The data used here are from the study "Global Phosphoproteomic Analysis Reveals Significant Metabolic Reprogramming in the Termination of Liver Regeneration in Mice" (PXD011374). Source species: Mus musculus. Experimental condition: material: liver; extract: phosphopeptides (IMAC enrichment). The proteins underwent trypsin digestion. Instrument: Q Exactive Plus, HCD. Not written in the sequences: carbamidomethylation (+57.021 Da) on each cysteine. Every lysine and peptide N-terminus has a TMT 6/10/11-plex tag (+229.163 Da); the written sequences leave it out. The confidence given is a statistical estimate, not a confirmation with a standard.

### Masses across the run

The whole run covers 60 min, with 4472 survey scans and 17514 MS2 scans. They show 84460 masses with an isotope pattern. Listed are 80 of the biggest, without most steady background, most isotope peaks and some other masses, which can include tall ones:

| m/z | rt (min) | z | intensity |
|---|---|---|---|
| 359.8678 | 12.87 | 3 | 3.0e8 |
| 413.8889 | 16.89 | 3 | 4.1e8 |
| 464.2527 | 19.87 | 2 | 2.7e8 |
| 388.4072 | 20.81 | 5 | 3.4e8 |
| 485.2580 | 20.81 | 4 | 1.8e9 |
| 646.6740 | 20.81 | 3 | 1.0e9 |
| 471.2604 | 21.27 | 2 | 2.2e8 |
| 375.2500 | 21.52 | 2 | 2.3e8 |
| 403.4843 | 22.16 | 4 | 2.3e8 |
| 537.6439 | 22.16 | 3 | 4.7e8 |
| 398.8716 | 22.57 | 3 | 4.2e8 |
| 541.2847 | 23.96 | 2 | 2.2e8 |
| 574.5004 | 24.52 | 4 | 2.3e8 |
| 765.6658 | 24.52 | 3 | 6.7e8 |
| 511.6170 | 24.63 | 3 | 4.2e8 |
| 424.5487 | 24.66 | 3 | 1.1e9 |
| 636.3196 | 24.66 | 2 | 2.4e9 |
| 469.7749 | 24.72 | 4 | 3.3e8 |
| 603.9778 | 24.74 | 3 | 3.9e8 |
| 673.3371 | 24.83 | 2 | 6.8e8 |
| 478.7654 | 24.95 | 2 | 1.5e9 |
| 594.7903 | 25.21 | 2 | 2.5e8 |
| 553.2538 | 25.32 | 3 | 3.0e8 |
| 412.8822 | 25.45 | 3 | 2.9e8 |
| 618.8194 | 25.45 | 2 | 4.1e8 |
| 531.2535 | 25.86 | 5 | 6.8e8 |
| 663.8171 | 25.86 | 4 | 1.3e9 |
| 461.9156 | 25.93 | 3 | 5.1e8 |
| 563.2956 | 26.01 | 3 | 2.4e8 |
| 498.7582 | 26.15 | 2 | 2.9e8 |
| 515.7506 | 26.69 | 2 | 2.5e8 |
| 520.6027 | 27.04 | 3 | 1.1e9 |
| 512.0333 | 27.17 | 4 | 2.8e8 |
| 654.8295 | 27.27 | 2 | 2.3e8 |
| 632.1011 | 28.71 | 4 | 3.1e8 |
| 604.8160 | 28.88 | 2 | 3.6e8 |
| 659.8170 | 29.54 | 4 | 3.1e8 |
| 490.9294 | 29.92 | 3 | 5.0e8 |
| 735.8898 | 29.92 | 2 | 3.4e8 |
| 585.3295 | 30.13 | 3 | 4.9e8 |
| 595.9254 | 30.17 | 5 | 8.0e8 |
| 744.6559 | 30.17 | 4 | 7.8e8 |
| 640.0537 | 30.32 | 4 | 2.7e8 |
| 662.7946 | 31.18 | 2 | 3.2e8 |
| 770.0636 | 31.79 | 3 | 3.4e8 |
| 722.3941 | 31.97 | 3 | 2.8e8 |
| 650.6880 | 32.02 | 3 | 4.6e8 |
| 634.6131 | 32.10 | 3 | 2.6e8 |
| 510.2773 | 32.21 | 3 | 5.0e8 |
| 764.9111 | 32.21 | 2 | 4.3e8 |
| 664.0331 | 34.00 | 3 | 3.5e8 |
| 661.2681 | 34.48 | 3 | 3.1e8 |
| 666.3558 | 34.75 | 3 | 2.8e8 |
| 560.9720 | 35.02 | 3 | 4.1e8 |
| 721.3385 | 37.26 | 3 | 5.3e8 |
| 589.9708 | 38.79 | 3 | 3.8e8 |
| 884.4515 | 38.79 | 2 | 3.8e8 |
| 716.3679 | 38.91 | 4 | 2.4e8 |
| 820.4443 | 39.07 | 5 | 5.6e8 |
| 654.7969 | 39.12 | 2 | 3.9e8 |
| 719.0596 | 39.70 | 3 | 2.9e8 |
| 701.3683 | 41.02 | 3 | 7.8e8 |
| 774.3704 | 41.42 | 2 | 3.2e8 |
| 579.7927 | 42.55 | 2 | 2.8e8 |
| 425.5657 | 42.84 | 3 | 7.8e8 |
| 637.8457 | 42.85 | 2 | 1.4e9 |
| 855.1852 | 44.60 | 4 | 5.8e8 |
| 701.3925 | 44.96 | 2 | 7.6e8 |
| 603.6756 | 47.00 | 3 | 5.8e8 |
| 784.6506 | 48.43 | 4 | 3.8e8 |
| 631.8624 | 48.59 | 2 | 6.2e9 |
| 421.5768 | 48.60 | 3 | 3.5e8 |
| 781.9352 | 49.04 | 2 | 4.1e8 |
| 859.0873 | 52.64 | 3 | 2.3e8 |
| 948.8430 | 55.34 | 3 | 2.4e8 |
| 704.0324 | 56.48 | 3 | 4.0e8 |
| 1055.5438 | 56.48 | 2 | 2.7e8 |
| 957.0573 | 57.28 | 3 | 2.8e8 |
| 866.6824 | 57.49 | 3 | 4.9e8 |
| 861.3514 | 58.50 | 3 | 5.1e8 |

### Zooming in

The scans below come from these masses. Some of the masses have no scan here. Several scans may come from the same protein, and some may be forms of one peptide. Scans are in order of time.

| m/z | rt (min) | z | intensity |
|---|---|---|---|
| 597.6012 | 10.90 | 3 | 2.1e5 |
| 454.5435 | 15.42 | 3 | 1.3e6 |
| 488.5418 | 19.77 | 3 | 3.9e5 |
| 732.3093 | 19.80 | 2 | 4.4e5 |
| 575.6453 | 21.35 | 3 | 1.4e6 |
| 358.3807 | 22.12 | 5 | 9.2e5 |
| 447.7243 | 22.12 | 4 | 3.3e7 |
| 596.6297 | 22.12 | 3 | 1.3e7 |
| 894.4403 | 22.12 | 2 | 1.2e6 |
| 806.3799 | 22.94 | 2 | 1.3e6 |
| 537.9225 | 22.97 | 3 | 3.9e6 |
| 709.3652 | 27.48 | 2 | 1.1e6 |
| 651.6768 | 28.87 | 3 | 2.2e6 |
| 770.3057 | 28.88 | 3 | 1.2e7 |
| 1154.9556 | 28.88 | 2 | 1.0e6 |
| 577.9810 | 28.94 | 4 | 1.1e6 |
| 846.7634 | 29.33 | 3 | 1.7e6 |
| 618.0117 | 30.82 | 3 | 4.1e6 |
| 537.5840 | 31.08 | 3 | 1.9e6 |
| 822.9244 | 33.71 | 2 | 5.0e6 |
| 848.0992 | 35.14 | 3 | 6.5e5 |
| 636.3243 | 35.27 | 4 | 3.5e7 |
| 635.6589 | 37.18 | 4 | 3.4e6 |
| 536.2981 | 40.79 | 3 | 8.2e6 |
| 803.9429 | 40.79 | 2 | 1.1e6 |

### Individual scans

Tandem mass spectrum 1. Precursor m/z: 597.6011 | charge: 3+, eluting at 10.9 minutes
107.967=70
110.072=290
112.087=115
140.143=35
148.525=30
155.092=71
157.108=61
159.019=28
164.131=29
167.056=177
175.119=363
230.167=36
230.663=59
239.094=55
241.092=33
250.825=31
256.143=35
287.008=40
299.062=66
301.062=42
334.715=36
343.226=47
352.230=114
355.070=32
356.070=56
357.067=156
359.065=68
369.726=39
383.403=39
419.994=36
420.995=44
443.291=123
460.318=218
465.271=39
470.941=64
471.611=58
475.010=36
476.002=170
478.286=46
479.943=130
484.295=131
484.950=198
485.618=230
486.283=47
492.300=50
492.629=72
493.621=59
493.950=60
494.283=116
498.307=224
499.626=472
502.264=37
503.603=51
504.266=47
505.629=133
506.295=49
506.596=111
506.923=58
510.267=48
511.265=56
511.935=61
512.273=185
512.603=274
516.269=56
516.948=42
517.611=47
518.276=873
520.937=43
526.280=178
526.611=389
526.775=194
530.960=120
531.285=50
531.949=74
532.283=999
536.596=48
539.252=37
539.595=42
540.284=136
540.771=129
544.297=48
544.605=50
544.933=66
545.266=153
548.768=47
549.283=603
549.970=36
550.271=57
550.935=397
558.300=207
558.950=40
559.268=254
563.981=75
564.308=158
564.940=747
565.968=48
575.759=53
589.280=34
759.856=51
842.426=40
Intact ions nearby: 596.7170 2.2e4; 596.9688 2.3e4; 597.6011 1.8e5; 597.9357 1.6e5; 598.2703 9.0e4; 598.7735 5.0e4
Explained peaks: none made
Match: no peptide assigned

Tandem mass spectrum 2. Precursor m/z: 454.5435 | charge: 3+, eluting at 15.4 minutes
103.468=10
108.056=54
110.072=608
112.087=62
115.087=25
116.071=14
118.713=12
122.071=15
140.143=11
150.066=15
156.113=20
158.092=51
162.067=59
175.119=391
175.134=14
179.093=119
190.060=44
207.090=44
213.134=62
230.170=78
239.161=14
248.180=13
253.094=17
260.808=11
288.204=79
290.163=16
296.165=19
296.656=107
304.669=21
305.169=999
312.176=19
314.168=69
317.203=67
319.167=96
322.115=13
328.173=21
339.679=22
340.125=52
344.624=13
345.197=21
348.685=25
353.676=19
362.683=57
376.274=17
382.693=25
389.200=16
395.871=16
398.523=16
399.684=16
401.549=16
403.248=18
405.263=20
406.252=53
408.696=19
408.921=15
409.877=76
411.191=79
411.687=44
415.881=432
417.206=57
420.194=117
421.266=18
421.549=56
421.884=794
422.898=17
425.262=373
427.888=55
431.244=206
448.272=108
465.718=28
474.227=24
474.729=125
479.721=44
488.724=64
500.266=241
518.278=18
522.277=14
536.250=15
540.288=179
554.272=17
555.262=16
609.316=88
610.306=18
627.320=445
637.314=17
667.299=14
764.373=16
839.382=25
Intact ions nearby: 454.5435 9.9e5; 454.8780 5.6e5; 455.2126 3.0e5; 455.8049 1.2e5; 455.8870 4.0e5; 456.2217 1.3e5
Explained peaks: y1 +R at 175.12, y2 +I at 288.20, y3 +H at 425.26, y3++ at 213.13, y4 +D at 540.29, y5 +S at 627.32, y6 +H at 764.37, y6++ at 382.69, b1 +S at 317.20, b2 +N at 431.24, y1-NH3 at 158.09, y4-H2O at 522.28, y5-H2O at 609.32, y7-H3PO4++ at 417.21, y8-H3PO4++ at 474.23, b3-H3PO4 at 500.27, b4-H3PO4++ at 319.17, b5-H3PO4++ at 362.68, b6-H3PO4 at 839.38, b6-H3PO4++ at 420.19, b7-H3PO4++ at 488.72, a2 at 403.25, prec-H3PO4+++ at 421.88, internal-DH at 253.09, internal-HSD-H2O at 322.12, internal-HSD at 340.13, Imm-H at 110.07, Imm-R-NH3 at 112.09, cleaved tag at 230.17
Match: SNS[Phospho]HSDHIR - 99%
Protein: UPF0547 protein C16orf87 homolog (Q9CR55)

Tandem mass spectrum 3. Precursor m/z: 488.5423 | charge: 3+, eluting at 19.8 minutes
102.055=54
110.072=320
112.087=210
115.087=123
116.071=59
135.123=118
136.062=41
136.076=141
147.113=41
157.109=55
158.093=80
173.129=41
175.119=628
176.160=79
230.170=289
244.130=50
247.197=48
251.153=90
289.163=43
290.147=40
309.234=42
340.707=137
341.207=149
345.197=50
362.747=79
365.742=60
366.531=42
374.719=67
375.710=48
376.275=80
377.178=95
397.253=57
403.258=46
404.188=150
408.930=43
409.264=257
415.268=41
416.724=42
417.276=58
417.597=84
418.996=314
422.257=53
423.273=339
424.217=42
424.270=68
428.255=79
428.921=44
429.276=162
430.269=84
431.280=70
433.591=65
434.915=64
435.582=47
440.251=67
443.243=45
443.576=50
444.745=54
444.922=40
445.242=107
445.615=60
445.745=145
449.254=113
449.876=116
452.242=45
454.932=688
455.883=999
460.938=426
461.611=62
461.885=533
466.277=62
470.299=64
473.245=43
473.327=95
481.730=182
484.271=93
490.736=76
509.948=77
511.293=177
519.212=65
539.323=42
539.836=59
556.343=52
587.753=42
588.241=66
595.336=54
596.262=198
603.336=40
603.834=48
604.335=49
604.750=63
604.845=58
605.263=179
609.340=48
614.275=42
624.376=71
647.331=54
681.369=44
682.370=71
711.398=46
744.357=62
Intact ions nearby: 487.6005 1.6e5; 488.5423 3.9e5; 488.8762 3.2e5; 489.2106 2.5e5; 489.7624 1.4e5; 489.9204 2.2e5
Explained peaks: y1 +R at 175.12, y2 +D at 290.15, y3 +N at 404.19, y4 +D at 519.21, b1 +D at 345.20, b2++ +R at 251.15, y1-H2O at 157.11, y1-NH3 at 158.09, y5-H3PO4 at 588.24, b2-NH3 at 484.27, b3-NH3 at 647.33, b5-H3PO4++ at 424.22, b6-H3PO4++ at 481.73, b8-H3PO4++ at 596.26, prec-H3PO4+++ at 455.88, Imm-R-NH3 at 112.09, Imm-Y at 136.08, cleaved tag at 230.17
Match: DRYNS[Phospho]DNDR - 99%
Protein: RNA-binding protein 15 (Rbm15, Q0VBL3)

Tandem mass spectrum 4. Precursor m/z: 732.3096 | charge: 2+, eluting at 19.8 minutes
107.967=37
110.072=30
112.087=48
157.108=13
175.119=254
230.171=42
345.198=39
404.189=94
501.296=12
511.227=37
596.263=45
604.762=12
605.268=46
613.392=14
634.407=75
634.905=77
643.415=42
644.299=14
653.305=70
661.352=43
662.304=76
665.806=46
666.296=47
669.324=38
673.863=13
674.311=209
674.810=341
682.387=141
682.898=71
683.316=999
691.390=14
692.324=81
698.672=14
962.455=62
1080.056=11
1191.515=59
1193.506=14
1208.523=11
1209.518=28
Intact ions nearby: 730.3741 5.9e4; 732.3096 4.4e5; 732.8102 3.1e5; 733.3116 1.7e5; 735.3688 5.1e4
The same neutral mass as scan 3, in a different charge state and at about the same time. Shared peaks include that scan's b1, y1 and y3.
Explained peaks: y1 +R at 175.12, y3 +ND at 404.19, b1 +D at 345.20, b2 +R at 501.30, y1-H2O at 157.11, y8-H3PO4++ at 511.23, b6-H3PO4 at 962.46, b8-H3PO4 at 1191.52, b8-H3PO4++ at 596.26, prec-H3PO4++ at 683.32, Imm-R-NH3 at 112.09, cleaved tag at 230.17
Match: DRYNS[Phospho]DNDR - 99%
Protein: RNA-binding protein 15 (Rbm15, Q0VBL3)

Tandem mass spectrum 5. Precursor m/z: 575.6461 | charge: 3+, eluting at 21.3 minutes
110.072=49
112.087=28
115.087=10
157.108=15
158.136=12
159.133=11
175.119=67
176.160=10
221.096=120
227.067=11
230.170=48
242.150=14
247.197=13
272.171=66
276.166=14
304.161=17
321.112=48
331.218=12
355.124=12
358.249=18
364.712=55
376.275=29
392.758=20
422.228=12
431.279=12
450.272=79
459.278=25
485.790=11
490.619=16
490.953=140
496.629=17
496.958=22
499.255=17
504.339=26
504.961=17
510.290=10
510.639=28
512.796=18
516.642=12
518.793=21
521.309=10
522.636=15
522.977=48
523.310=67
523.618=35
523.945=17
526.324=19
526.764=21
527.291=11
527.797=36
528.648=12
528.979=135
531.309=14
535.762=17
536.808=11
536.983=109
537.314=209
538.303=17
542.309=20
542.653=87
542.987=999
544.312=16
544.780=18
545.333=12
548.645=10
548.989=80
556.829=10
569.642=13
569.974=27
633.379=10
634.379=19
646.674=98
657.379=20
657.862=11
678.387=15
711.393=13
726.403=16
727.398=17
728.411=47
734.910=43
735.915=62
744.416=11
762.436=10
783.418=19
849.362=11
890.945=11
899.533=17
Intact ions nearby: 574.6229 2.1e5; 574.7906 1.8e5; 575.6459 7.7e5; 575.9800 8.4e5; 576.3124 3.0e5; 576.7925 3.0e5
Explained peaks: y1 +R at 175.12, y2 +P at 272.17, y6 at 657.38, y7 +A at 728.41, y7++ at 364.71, y8++ +D at 422.23, b3++ +KAG at 358.25, b5++ +S[Phospho]D at 499.26, y1-H2O at 157.11, y7-NH3 at 711.39, b4-H3PO4++ at 392.76, b5-H3PO4 at 899.53, b5-H3PO4++ at 450.27, b6-H3PO4++ at 485.79, b7-H3PO4++ at 521.31, b8-H3PO4++ at 556.83, b10-H3PO4++ at 678.39, prec-H3PO4+++ at 542.99, prec-H2O+++ at 569.64, prec-NH3+++ at 569.97, Imm-R-NH3 at 112.09, cleaved tag at 230.17
Match: KAGS[Phospho]DAAASRPR - 99%
Protein: Large ribosomal subunit protein eL6 (Rpl6, P47911)

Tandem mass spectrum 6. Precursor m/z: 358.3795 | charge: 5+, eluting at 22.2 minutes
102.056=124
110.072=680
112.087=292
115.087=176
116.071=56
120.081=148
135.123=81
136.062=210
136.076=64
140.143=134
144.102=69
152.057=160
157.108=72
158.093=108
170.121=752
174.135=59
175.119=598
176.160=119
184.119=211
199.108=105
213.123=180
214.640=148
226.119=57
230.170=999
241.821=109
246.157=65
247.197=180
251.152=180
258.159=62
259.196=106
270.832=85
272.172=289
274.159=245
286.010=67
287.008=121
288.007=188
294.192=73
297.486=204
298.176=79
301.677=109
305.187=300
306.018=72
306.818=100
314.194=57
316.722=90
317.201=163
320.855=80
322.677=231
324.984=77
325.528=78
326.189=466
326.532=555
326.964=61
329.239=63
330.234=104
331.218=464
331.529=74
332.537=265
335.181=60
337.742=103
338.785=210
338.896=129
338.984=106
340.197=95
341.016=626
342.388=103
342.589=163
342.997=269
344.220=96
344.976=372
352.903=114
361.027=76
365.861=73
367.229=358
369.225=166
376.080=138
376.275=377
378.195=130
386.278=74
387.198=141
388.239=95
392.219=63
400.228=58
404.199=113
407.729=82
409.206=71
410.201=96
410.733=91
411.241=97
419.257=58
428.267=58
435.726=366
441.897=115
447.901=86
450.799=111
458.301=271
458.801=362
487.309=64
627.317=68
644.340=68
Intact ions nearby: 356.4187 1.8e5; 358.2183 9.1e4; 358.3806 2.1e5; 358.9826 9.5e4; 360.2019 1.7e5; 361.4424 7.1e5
Explained peaks: y1 +R at 175.12, y2 +P at 272.17, y3 +R at 428.27, y3++ at 214.64, y5 +SE at 644.34, y5++ at 322.68, y6++ +E at 387.20, y7++ +P at 435.73, b1 +H at 367.23, b1++ at 184.12, b3++ +LD at 298.18, b4+++ +R at 251.15, b5+++ +S[Phospho] at 306.82, y1-H2O at 157.11, y1-NH3 at 158.09, y3-NH3 at 411.24, y5-NH3 at 627.32, y6-H2O++ at 378.20, b5-H3PO4++ at 410.73, prec-H3PO4^5 at 338.79, Imm-E at 102.06, Imm-H at 110.07, Imm-R-NH3 at 112.09, cleaved tag at 230.17, prec-H3PO4^5 iso1 at 338.98
Match: HLDRS[Phospho]PESERPR - 90%
Protein: RNA-binding protein 15 (Rbm15, Q0VBL3)

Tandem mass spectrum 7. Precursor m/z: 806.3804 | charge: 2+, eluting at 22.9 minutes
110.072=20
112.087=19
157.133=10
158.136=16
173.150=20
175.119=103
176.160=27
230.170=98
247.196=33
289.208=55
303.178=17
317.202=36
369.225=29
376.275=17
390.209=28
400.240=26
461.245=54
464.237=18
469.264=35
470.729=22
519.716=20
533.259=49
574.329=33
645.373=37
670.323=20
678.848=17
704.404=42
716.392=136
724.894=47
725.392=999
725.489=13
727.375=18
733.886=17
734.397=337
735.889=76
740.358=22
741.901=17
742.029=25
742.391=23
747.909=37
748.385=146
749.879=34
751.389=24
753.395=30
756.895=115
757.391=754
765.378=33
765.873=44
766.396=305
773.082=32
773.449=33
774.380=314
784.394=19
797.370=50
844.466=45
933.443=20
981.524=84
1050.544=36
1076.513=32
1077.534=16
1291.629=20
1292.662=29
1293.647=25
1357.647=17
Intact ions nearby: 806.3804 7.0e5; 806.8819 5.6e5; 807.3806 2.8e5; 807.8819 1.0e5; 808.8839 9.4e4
Explained peaks: y1 +R at 175.12, y2 +Q at 303.18, y3 +S at 390.21, y4 +A at 461.25, y5 +I at 574.33, y6 +A at 645.37, y8 +QA at 844.47, y9 +H at 981.52, b1 +S at 317.20, b2 +M[Oxidation] at 464.24, b7++ at 519.72, y10-H3PO4 at 1050.54, b2-CH4SO at 400.24, b3-H3PO4 at 533.26, b4-H3PO4 at 670.32, b7-H3PO4++ at 470.73, a1 at 289.21, prec-H3PO4++ at 757.39, prec-CH4SO++ at 774.38, prec-H2O++ at 797.37, Imm-H at 110.07, Imm-R-NH3 at 112.09, cleaved tag at 230.17
Match: SM[Oxidation]S[Phospho]HQAAIASQR - 99%
Protein: Vacuolar protein sorting-associated protein 26B (Vps26b, Q8C0E2)

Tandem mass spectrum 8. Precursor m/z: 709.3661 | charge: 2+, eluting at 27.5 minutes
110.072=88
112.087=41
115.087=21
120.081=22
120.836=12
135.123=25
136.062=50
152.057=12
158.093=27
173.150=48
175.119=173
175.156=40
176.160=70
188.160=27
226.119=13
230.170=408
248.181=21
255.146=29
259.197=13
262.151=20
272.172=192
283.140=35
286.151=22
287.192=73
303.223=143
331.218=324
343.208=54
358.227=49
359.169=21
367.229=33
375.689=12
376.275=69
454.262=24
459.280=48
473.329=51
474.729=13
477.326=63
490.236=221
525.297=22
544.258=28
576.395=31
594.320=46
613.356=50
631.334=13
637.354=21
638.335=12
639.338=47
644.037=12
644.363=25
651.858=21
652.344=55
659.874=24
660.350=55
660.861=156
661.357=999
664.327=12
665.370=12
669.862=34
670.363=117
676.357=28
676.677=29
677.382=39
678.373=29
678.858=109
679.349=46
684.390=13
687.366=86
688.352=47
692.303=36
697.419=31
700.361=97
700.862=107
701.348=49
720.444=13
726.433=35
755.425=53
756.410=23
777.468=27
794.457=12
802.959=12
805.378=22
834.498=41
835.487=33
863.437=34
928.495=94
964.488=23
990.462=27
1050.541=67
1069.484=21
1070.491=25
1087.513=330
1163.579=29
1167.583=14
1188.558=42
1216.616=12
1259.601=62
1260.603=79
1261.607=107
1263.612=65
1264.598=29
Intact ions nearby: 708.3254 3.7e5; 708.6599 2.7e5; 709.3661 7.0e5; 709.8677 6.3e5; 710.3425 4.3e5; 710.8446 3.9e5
Explained peaks: y1 +R at 175.12, y2 +S at 262.15, y4 +NN at 490.24, y6 +SD at 692.30, y7 +L at 805.38, y9 +GQ at 990.46, y10 +P at 1087.51, y10++ at 544.26, b1 +T at 331.22, b4 +PGQ at 613.36, b5 +L at 726.43, b7 +SD at 928.50, y1-NH3 at 158.09, y3-NH3 at 359.17, y10-NH3 at 1070.49, a1 at 303.22, prec-H2O++ at 700.36, internal-PGQ at 283.14, Imm-R-NH3 at 112.09, cleaved tag at 230.17, prec-H2O++ iso1 at 700.86
Match: TPGQLSDNNSR - 99%
Protein: Vacuolar protein sorting-associated protein 26B (Vps26b, Q8C0E2)

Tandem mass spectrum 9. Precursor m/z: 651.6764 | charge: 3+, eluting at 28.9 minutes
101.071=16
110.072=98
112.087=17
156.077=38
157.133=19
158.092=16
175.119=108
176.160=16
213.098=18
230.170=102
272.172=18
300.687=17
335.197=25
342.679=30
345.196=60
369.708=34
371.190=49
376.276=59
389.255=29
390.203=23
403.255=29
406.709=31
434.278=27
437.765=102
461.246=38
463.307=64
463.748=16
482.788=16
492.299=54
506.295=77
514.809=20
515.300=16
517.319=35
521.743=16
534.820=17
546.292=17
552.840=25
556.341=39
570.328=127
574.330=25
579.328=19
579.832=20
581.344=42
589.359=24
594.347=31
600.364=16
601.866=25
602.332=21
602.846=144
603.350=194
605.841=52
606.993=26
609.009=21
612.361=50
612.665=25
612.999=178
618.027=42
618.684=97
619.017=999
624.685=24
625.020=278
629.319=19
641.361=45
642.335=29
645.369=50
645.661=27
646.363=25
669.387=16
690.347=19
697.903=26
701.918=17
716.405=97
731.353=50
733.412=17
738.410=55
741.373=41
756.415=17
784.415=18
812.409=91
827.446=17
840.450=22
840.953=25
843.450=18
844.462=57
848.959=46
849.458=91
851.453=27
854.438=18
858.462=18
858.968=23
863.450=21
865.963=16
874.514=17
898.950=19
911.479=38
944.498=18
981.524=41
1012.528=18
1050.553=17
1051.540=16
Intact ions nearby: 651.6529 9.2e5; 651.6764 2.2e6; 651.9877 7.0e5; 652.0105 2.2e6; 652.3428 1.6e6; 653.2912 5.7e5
Against scan 7, this peptide measures about 341.26 Da heavier. The peaks in common include that scan's y1, y4, y5, y6, y8 and y9. Moved by the same mass, divided by the ion's charge: that scan's b7++ to 690.35 (b8++ here).
Explained peaks: y1 +R at 175.12, y4 +ASQ at 461.25, y5 +I at 574.33, y6 +A at 645.37, y7 +A at 716.41, y8 +Q at 844.46, y9 +H at 981.52, b3++ +KSM at 403.26, b8++ at 690.35, y1-NH3 at 158.09, y10-H3PO4 at 1050.55, b4-H3PO4 at 874.51, b4-H3PO4++ at 437.77, b5-H3PO4++ at 506.30, b6-H3PO4++ at 570.33, b7-H3PO4++ at 605.84, b8-H3PO4++ at 641.36, b9-H3PO4++ at 697.90, prec-H3PO4+++ at 619.02, Imm-Q at 101.07, Imm-H at 110.07, Imm-R-NH3 at 112.09, cleaved tag at 230.17
Match: KSMS[Phospho]HQAAIASQR - 95%
Protein: Vacuolar protein sorting-associated protein 26B (Vps26b, Q8C0E2)

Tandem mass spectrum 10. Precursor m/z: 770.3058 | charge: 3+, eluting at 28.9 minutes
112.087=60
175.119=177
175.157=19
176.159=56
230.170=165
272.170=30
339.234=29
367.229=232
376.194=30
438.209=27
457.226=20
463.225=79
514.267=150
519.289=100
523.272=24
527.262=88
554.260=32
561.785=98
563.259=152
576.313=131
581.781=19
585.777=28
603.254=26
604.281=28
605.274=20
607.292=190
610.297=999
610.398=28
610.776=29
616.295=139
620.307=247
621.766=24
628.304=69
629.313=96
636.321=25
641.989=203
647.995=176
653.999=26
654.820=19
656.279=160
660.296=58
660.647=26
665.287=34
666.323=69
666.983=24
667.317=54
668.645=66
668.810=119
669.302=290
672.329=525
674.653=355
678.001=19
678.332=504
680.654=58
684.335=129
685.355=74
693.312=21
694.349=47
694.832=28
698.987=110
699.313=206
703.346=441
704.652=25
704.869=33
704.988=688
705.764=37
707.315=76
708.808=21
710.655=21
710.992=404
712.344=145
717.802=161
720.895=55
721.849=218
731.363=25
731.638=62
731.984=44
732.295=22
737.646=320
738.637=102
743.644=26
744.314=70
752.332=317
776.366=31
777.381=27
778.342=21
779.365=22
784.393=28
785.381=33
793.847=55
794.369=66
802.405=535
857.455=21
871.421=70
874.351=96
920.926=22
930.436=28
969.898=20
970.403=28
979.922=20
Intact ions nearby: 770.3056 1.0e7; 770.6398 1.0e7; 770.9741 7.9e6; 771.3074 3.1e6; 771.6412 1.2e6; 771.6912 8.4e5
Explained peaks: y1 +R at 175.12, y3 +SN at 376.19, y4 +S at 463.23, y5 +L at 576.31, y7 +PE at 802.41, y9++ +RS[Phospho] at 563.26, y11++ +PD at 669.30, b1 +H at 367.23, b2 +C at 527.26, y7-H2O at 784.39, y7-NH3 at 785.38, y8-H3PO4 at 871.42, y9-H3PO4++ at 514.27, y9-H2O++ at 554.26, y11-H3PO4++ at 620.31, y11-H2O++ at 660.30, y13-H3PO4++ at 752.33, b3-H3PO4 at 610.30, b5-H3PO4 at 874.35, b8-H3PO4++ at 621.77, a1 at 339.23, prec-H3PO4+++ at 737.65, Imm-R-NH3 at 112.09, cleaved tag at 230.17
Match: HCT[Phospho]PS[Phospho]PDRS[Phospho]PELSSNR - 99%
Protein: RNA-binding protein 15 (Rbm15, Q0VBL3)

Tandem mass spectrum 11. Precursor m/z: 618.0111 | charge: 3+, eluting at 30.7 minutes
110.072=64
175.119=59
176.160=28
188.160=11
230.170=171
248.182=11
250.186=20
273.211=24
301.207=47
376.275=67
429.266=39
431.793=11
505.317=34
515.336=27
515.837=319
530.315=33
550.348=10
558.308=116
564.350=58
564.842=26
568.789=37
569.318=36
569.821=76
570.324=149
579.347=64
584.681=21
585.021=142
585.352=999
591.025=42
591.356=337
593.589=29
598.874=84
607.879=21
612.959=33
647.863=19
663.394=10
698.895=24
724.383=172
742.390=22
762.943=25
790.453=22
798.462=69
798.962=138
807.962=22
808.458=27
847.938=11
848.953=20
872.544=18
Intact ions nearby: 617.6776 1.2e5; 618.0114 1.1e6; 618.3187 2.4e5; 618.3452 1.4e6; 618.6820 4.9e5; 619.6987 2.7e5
Explained peaks: y1 +K at 376.28, y2 +E at 505.32, y3++ +K at 431.79, y5++ +PA at 515.84, y7++ +PS[Phospho] at 647.86, b1 +A at 301.21, b2 +Q at 429.27, b3 +E at 558.31, y6-H3PO4++ at 550.35, y7-H3PO4++ at 598.87, y8-H3PO4++ at 663.39, b5-H3PO4 at 724.38, a1 at 273.21, a3 at 530.32, prec-H3PO4+++ at 585.35, cleaved tag at 230.17
Match: AQEPS[Phospho]PAKEK - 99%
Protein: Ubiquitin carboxyl-terminal hydrolase 42 (Usp42, B2RQC2)

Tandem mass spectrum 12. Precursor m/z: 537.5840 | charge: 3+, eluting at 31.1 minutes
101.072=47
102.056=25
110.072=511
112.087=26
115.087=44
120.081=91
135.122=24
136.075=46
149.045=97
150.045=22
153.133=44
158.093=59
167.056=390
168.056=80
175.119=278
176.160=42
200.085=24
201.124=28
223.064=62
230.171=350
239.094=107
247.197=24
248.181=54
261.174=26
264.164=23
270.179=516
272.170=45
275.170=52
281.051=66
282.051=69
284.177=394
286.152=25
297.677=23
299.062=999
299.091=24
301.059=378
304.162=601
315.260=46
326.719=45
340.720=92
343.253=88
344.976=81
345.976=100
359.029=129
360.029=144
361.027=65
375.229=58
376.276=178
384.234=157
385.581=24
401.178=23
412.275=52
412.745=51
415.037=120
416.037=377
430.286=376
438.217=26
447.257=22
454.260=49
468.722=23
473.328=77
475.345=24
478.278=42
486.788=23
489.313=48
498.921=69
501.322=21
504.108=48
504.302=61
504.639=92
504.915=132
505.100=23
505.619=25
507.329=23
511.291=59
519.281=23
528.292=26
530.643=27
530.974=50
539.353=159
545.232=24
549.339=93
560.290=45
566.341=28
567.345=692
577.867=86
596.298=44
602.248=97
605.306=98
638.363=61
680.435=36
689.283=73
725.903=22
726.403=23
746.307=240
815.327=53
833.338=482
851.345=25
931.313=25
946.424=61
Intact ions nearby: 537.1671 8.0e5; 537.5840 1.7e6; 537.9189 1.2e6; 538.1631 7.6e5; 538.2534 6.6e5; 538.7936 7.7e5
Explained peaks: y1 +R at 175.12, y2 +E at 304.16, y9 at 931.31, b1 +I at 343.25, b2 +S at 430.29, b3 +H at 567.35, b3++ at 284.18, b4 +L at 680.44, b4++ at 340.72, b5++ +S at 384.23, b6++ +G at 412.75, y1-NH3 at 158.09, y2-H2O at 286.15, y3-H2O at 401.18, y5-H3PO4 at 545.23, y6-H3PO4 at 602.25, y7-H3PO4 at 689.28, y8-H3PO4 at 746.31, y9-H3PO4 at 833.34, y10-H3PO4 at 946.42, b2-H2O at 412.28, b3-H2O at 549.34, b3-H2O++ at 275.17, b5-H2O++ at 375.23, b7-H2O++ at 447.26, b9-H3PO4++ at 519.28, b11-H3PO4++ at 605.31, a1 at 315.26, a3 at 539.35, internal-LS at 201.12, internal-GS[Phospho]G at 282.05, Imm-E at 102.06, Imm-H at 110.07, Imm-R-NH3 at 112.09, cleaved tag at 230.17
Match: ISHLSGSGS[Phospho]GDER - 70%; or ISHLSGS[Phospho]GSGDER - 25%
The site of the modification is ambiguous.
Protein: RNA-binding protein 15 (Rbm15, Q0VBL3)

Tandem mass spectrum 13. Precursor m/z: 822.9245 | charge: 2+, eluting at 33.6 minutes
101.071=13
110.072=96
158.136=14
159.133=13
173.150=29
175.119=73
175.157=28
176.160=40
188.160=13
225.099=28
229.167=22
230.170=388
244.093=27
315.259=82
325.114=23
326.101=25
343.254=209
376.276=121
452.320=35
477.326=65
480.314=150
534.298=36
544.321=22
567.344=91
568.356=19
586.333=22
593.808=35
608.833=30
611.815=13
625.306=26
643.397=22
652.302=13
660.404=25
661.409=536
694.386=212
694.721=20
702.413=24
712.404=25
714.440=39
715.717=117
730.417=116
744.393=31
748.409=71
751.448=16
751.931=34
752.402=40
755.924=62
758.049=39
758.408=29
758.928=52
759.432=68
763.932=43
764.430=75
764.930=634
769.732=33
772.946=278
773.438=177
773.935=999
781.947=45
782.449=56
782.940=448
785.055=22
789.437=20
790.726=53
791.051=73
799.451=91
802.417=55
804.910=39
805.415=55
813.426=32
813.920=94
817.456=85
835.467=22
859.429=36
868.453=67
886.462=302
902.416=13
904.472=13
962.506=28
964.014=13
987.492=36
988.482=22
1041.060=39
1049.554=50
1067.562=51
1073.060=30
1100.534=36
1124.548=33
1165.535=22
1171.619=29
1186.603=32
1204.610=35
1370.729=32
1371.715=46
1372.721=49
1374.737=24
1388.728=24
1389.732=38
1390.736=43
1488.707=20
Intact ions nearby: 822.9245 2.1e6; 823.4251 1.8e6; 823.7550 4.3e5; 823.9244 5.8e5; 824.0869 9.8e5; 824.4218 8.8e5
Explained peaks: y1 +K at 376.28, y2 +T at 477.33, y4 +PS at 661.41, y8 at 1165.54, b1 +L at 343.25, b2 +H at 480.31, b3 +S at 567.34, b4 +Y at 730.42, y4-H2O at 643.40, y8-H3PO4 at 1067.56, y9-H3PO4 at 1204.61, b4-H2O at 712.40, b6-H3PO4 at 886.46, a1 at 315.26, a2 at 452.32, a4 at 702.41, prec-H3PO4++ at 773.94, prec-H2O++ at 813.92, Imm-H at 110.07, cleaved tag at 230.17
Match: LHSYSS[Phospho]PSTK - 75%; or LHSYS[Phospho]SPSTK - 25%
The site of the modification is ambiguous.
Protein: RNA-binding protein 15 (Rbm15, Q0VBL3)

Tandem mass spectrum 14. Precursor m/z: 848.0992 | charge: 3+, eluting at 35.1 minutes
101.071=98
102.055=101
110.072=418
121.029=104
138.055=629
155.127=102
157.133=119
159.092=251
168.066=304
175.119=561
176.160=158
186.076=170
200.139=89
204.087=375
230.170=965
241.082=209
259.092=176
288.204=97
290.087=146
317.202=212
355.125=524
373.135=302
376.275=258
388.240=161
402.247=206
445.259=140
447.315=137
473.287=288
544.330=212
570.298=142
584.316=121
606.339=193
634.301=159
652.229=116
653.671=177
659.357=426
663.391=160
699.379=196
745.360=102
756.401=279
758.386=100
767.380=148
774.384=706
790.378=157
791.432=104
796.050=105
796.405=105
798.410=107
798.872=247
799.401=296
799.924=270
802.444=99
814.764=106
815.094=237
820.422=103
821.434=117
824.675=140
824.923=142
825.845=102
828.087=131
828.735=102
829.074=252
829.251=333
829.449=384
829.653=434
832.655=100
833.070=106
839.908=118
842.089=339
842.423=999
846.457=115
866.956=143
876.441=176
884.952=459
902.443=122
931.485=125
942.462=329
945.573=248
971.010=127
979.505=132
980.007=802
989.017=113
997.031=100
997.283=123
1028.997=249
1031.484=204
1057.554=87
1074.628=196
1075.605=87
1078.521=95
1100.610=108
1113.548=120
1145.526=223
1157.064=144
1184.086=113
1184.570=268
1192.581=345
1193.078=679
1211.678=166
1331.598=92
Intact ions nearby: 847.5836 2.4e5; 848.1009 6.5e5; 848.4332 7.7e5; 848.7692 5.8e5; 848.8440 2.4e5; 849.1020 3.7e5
Explained peaks: y1 +R at 175.12, y2 +I at 288.20, y3 +N at 402.25, y6 +GKE at 945.57, y6++ at 473.29, y8 +HE at 1211.68, y8++ at 606.34, y9++ +W at 699.38, y10++ +N at 756.40, y12++ +QE at 884.95, y13++ +D at 942.46, y17++ at 1113.55, b1 +S at 317.20, b2 +A at 388.24, b3 +G at 445.26, b4 +V at 544.33, b5 +D at 659.36, b6 +D at 774.38, b7 +Q at 902.44, b8 +E at 1031.48, b9 +N at 1145.53, b10 +W at 1331.60, y12-NH3++ at 876.44, prec-H2O+++ at 842.09, prec-NH3+++ at 842.42, internal-DQE-H2O at 355.13, internal-DQE at 373.14, Imm-Q at 101.07, Imm-E at 102.06, Imm-H at 110.07, Imm-W at 159.09, cleaved tag at 230.17
Match: SAGVDDQENWHEGKENIR - 99%
Protein: Cytosol aminopeptidase (Lap3, Q9CPY7)

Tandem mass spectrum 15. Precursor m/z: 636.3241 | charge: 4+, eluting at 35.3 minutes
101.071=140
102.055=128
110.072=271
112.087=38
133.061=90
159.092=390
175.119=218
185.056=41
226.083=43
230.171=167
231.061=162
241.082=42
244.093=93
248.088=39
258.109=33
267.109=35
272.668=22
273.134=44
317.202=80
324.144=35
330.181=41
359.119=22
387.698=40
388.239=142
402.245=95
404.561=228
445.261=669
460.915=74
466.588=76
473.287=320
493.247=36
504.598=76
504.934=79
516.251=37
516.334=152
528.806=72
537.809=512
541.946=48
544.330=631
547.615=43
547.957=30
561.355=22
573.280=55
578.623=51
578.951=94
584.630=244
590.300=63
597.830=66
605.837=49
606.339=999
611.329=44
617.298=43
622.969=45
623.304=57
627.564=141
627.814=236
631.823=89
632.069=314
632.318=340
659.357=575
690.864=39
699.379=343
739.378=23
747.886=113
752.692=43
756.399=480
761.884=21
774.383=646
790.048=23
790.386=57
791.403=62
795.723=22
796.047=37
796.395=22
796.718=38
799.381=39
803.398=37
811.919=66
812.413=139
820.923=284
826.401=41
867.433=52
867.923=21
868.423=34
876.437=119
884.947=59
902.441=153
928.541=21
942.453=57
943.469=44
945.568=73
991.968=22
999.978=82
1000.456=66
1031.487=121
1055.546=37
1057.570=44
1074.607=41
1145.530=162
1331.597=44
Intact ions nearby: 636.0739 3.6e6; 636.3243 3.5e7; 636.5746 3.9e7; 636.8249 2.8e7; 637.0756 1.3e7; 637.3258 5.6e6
Same neutral mass as scan 14, in a different charge state and at about the same time. The peaks in common include scan 14's y1, y3, y6, y6++, y8++, y9++, y10++ and y12++.
Explained peaks: y1 +R at 175.12, y3 +NI at 402.25, y6 +GKE at 945.57, y6++ at 473.29, y7 +E at 1074.61, y7++ at 537.81, y8++ +H at 606.34, y8+++ at 404.56, y9++ +W at 699.38, y9+++ at 466.59, y10++ +N at 756.40, y10+++ at 504.60, y11++ +E at 820.92, y11+++ at 547.62, y12++ +Q at 884.95, y12+++ at 590.30, y14++ +DD at 999.98, b1 +S at 317.20, b2 +A at 388.24, b3 +G at 445.26, b4 +V at 544.33, b5 +D at 659.36, b6 +D at 774.38, b7 +Q at 902.44, b8 +E at 1031.49, b9 +N at 1145.53, b10 +W at 1331.60, y6-NH3 at 928.54, y7-H2O++ at 528.81, y8-NH3++ at 597.83, y9-NH3++ at 690.86, y10-NH3++ at 747.89, y11-H2O++ at 811.92, y11-NH3++ at 812.41, y12-NH3++ at 876.44, a4 at 516.33, prec-H2O++++ at 631.82, prec-NH3++++ at 632.07, internal-DD at 231.06, internal-DQ at 244.09, internal-QE at 258.11, internal-HE at 267.11, internal-WH at 324.14, internal-DDQ at 359.12, Imm-Q at 101.07, Imm-E at 102.06, Imm-H at 110.07, Imm-R-NH3 at 112.09, Imm-W at 159.09, cleaved tag at 230.17, y10+++ iso1 at 504.93, prec-NH3++++ iso1 at 632.32
Match: SAGVDDQENWHEGKENIR - 99%
Protein: Cytosol aminopeptidase (Lap3, Q9CPY7)

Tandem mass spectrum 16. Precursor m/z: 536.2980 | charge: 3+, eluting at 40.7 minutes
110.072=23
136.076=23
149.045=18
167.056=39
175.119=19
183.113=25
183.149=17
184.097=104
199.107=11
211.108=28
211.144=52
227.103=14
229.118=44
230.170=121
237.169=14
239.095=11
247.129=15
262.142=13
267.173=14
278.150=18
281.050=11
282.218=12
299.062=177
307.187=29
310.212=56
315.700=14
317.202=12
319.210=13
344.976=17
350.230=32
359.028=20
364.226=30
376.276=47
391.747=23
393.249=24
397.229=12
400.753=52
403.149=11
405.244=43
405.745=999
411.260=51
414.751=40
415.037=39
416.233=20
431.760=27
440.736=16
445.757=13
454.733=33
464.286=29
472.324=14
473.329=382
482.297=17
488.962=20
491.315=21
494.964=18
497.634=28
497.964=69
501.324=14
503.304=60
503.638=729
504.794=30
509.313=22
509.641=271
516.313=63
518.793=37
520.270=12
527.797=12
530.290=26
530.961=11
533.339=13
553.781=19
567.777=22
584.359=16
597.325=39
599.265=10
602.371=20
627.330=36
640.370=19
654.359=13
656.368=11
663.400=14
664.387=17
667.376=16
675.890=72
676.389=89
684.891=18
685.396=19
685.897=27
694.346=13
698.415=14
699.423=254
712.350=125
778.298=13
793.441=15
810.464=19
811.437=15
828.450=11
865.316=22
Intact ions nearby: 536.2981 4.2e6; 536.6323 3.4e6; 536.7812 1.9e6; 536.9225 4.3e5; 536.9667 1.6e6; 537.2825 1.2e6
Explained peaks: y1 +K at 376.28, y2 +P at 473.33, y2++ at 237.17, y3 +E at 602.37, y4 +P at 699.42, b2 +FR at 533.34, b2++ at 267.17, b3++ +P at 315.70, b4++ +P at 364.23, b5++ +T[Phospho] at 454.73, b7++ +PE at 567.78, y3-H2O at 584.36, b2-NH3 at 516.31, b3-NH3++ at 307.19, b5-H3PO4++ at 405.75, b7-H3PO4++ at 518.79, prec-H3PO4+++ at 503.64, prec-H2O+++ at 530.29, internal-PE-CO at 199.11, internal-PE at 227.10, cleaved tag at 230.17
Match: FRPPT[Phospho]PEPK - 99%
Protein: Large ribosomal subunit protein mL45 (Mrpl45, Q9D0Q7)

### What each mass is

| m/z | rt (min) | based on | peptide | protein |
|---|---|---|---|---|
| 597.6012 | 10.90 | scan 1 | no label | - |
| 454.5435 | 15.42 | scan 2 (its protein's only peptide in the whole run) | SNS[Phospho]HSDHIR | UPF0547 protein C16orf87 homolog (Q9CR55) (rests on one peptide) |
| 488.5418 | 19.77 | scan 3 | DRYNS[Phospho]DNDR | Rbm15 |
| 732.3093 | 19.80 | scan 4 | DRYNS[Phospho]DNDR | Rbm15 |
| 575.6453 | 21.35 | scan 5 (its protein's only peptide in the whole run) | KAGS[Phospho]DAAASRPR | Rpl6 (rests on one peptide) |
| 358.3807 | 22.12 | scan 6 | HLDRS[Phospho]PESERPR | Rbm15 |
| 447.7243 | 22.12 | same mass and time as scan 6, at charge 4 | HLDRS[Phospho]PESERPR | Rbm15 |
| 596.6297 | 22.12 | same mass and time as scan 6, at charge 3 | HLDRS[Phospho]PESERPR | Rbm15 |
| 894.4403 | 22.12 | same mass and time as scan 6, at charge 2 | HLDRS[Phospho]PESERPR | Rbm15 |
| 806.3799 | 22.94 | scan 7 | SM[Oxidation]S[Phospho]HQAAIASQR | Vps26b |
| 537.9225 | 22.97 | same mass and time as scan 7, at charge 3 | SM[Oxidation]S[Phospho]HQAAIASQR | Vps26b |
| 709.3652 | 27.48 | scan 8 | TPGQLSDNNSR | Vps26b |
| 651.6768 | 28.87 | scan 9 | KSMS[Phospho]HQAAIASQR | Vps26b |
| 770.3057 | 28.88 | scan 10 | HCT[Phospho]PS[Phospho]PDRS[Phospho]PELSSNR | Rbm15 |
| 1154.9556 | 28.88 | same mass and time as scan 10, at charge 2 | HCT[Phospho]PS[Phospho]PDRS[Phospho]PELSSNR | Rbm15 |
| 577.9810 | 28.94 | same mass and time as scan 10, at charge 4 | HCT[Phospho]PS[Phospho]PDRS[Phospho]PELSSNR | Rbm15 |
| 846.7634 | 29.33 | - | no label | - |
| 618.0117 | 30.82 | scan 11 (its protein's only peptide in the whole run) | AQEPS[Phospho]PAKEK | Usp42 (rests on one peptide) |
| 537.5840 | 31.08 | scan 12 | ISHLSGSGS[Phospho]GDER (site uncertain) | Rbm15 |
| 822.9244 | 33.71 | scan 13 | LHSYSS[Phospho]PSTK (site uncertain) | Rbm15 |
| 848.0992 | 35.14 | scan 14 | SAGVDDQENWHEGKENIR | Lap3 |
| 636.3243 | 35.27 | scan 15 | SAGVDDQENWHEGKENIR | Lap3 |
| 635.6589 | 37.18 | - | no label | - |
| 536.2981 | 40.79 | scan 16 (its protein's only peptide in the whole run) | FRPPT[Phospho]PEPK | Mrpl45 (rests on one peptide) |
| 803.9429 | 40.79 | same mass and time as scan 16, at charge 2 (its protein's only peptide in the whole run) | FRPPT[Phospho]PEPK | Mrpl45 (rests on one peptide) |

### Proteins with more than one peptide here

- Scans 3, 4, 6, 10, 12 and 13: 5 peptides of RNA-binding protein 15 (Rbm15, Q0VBL3). These scans cover residues 122-131, 203-215, 651-662 and 666-690 of its 962 residues.
- Scans 7, 8 and 9: 3 peptides of Vacuolar protein sorting-associated protein 26B (Vps26b, Q8C0E2). These scans cover residues 301-313 and 325-335 of its 336 residues.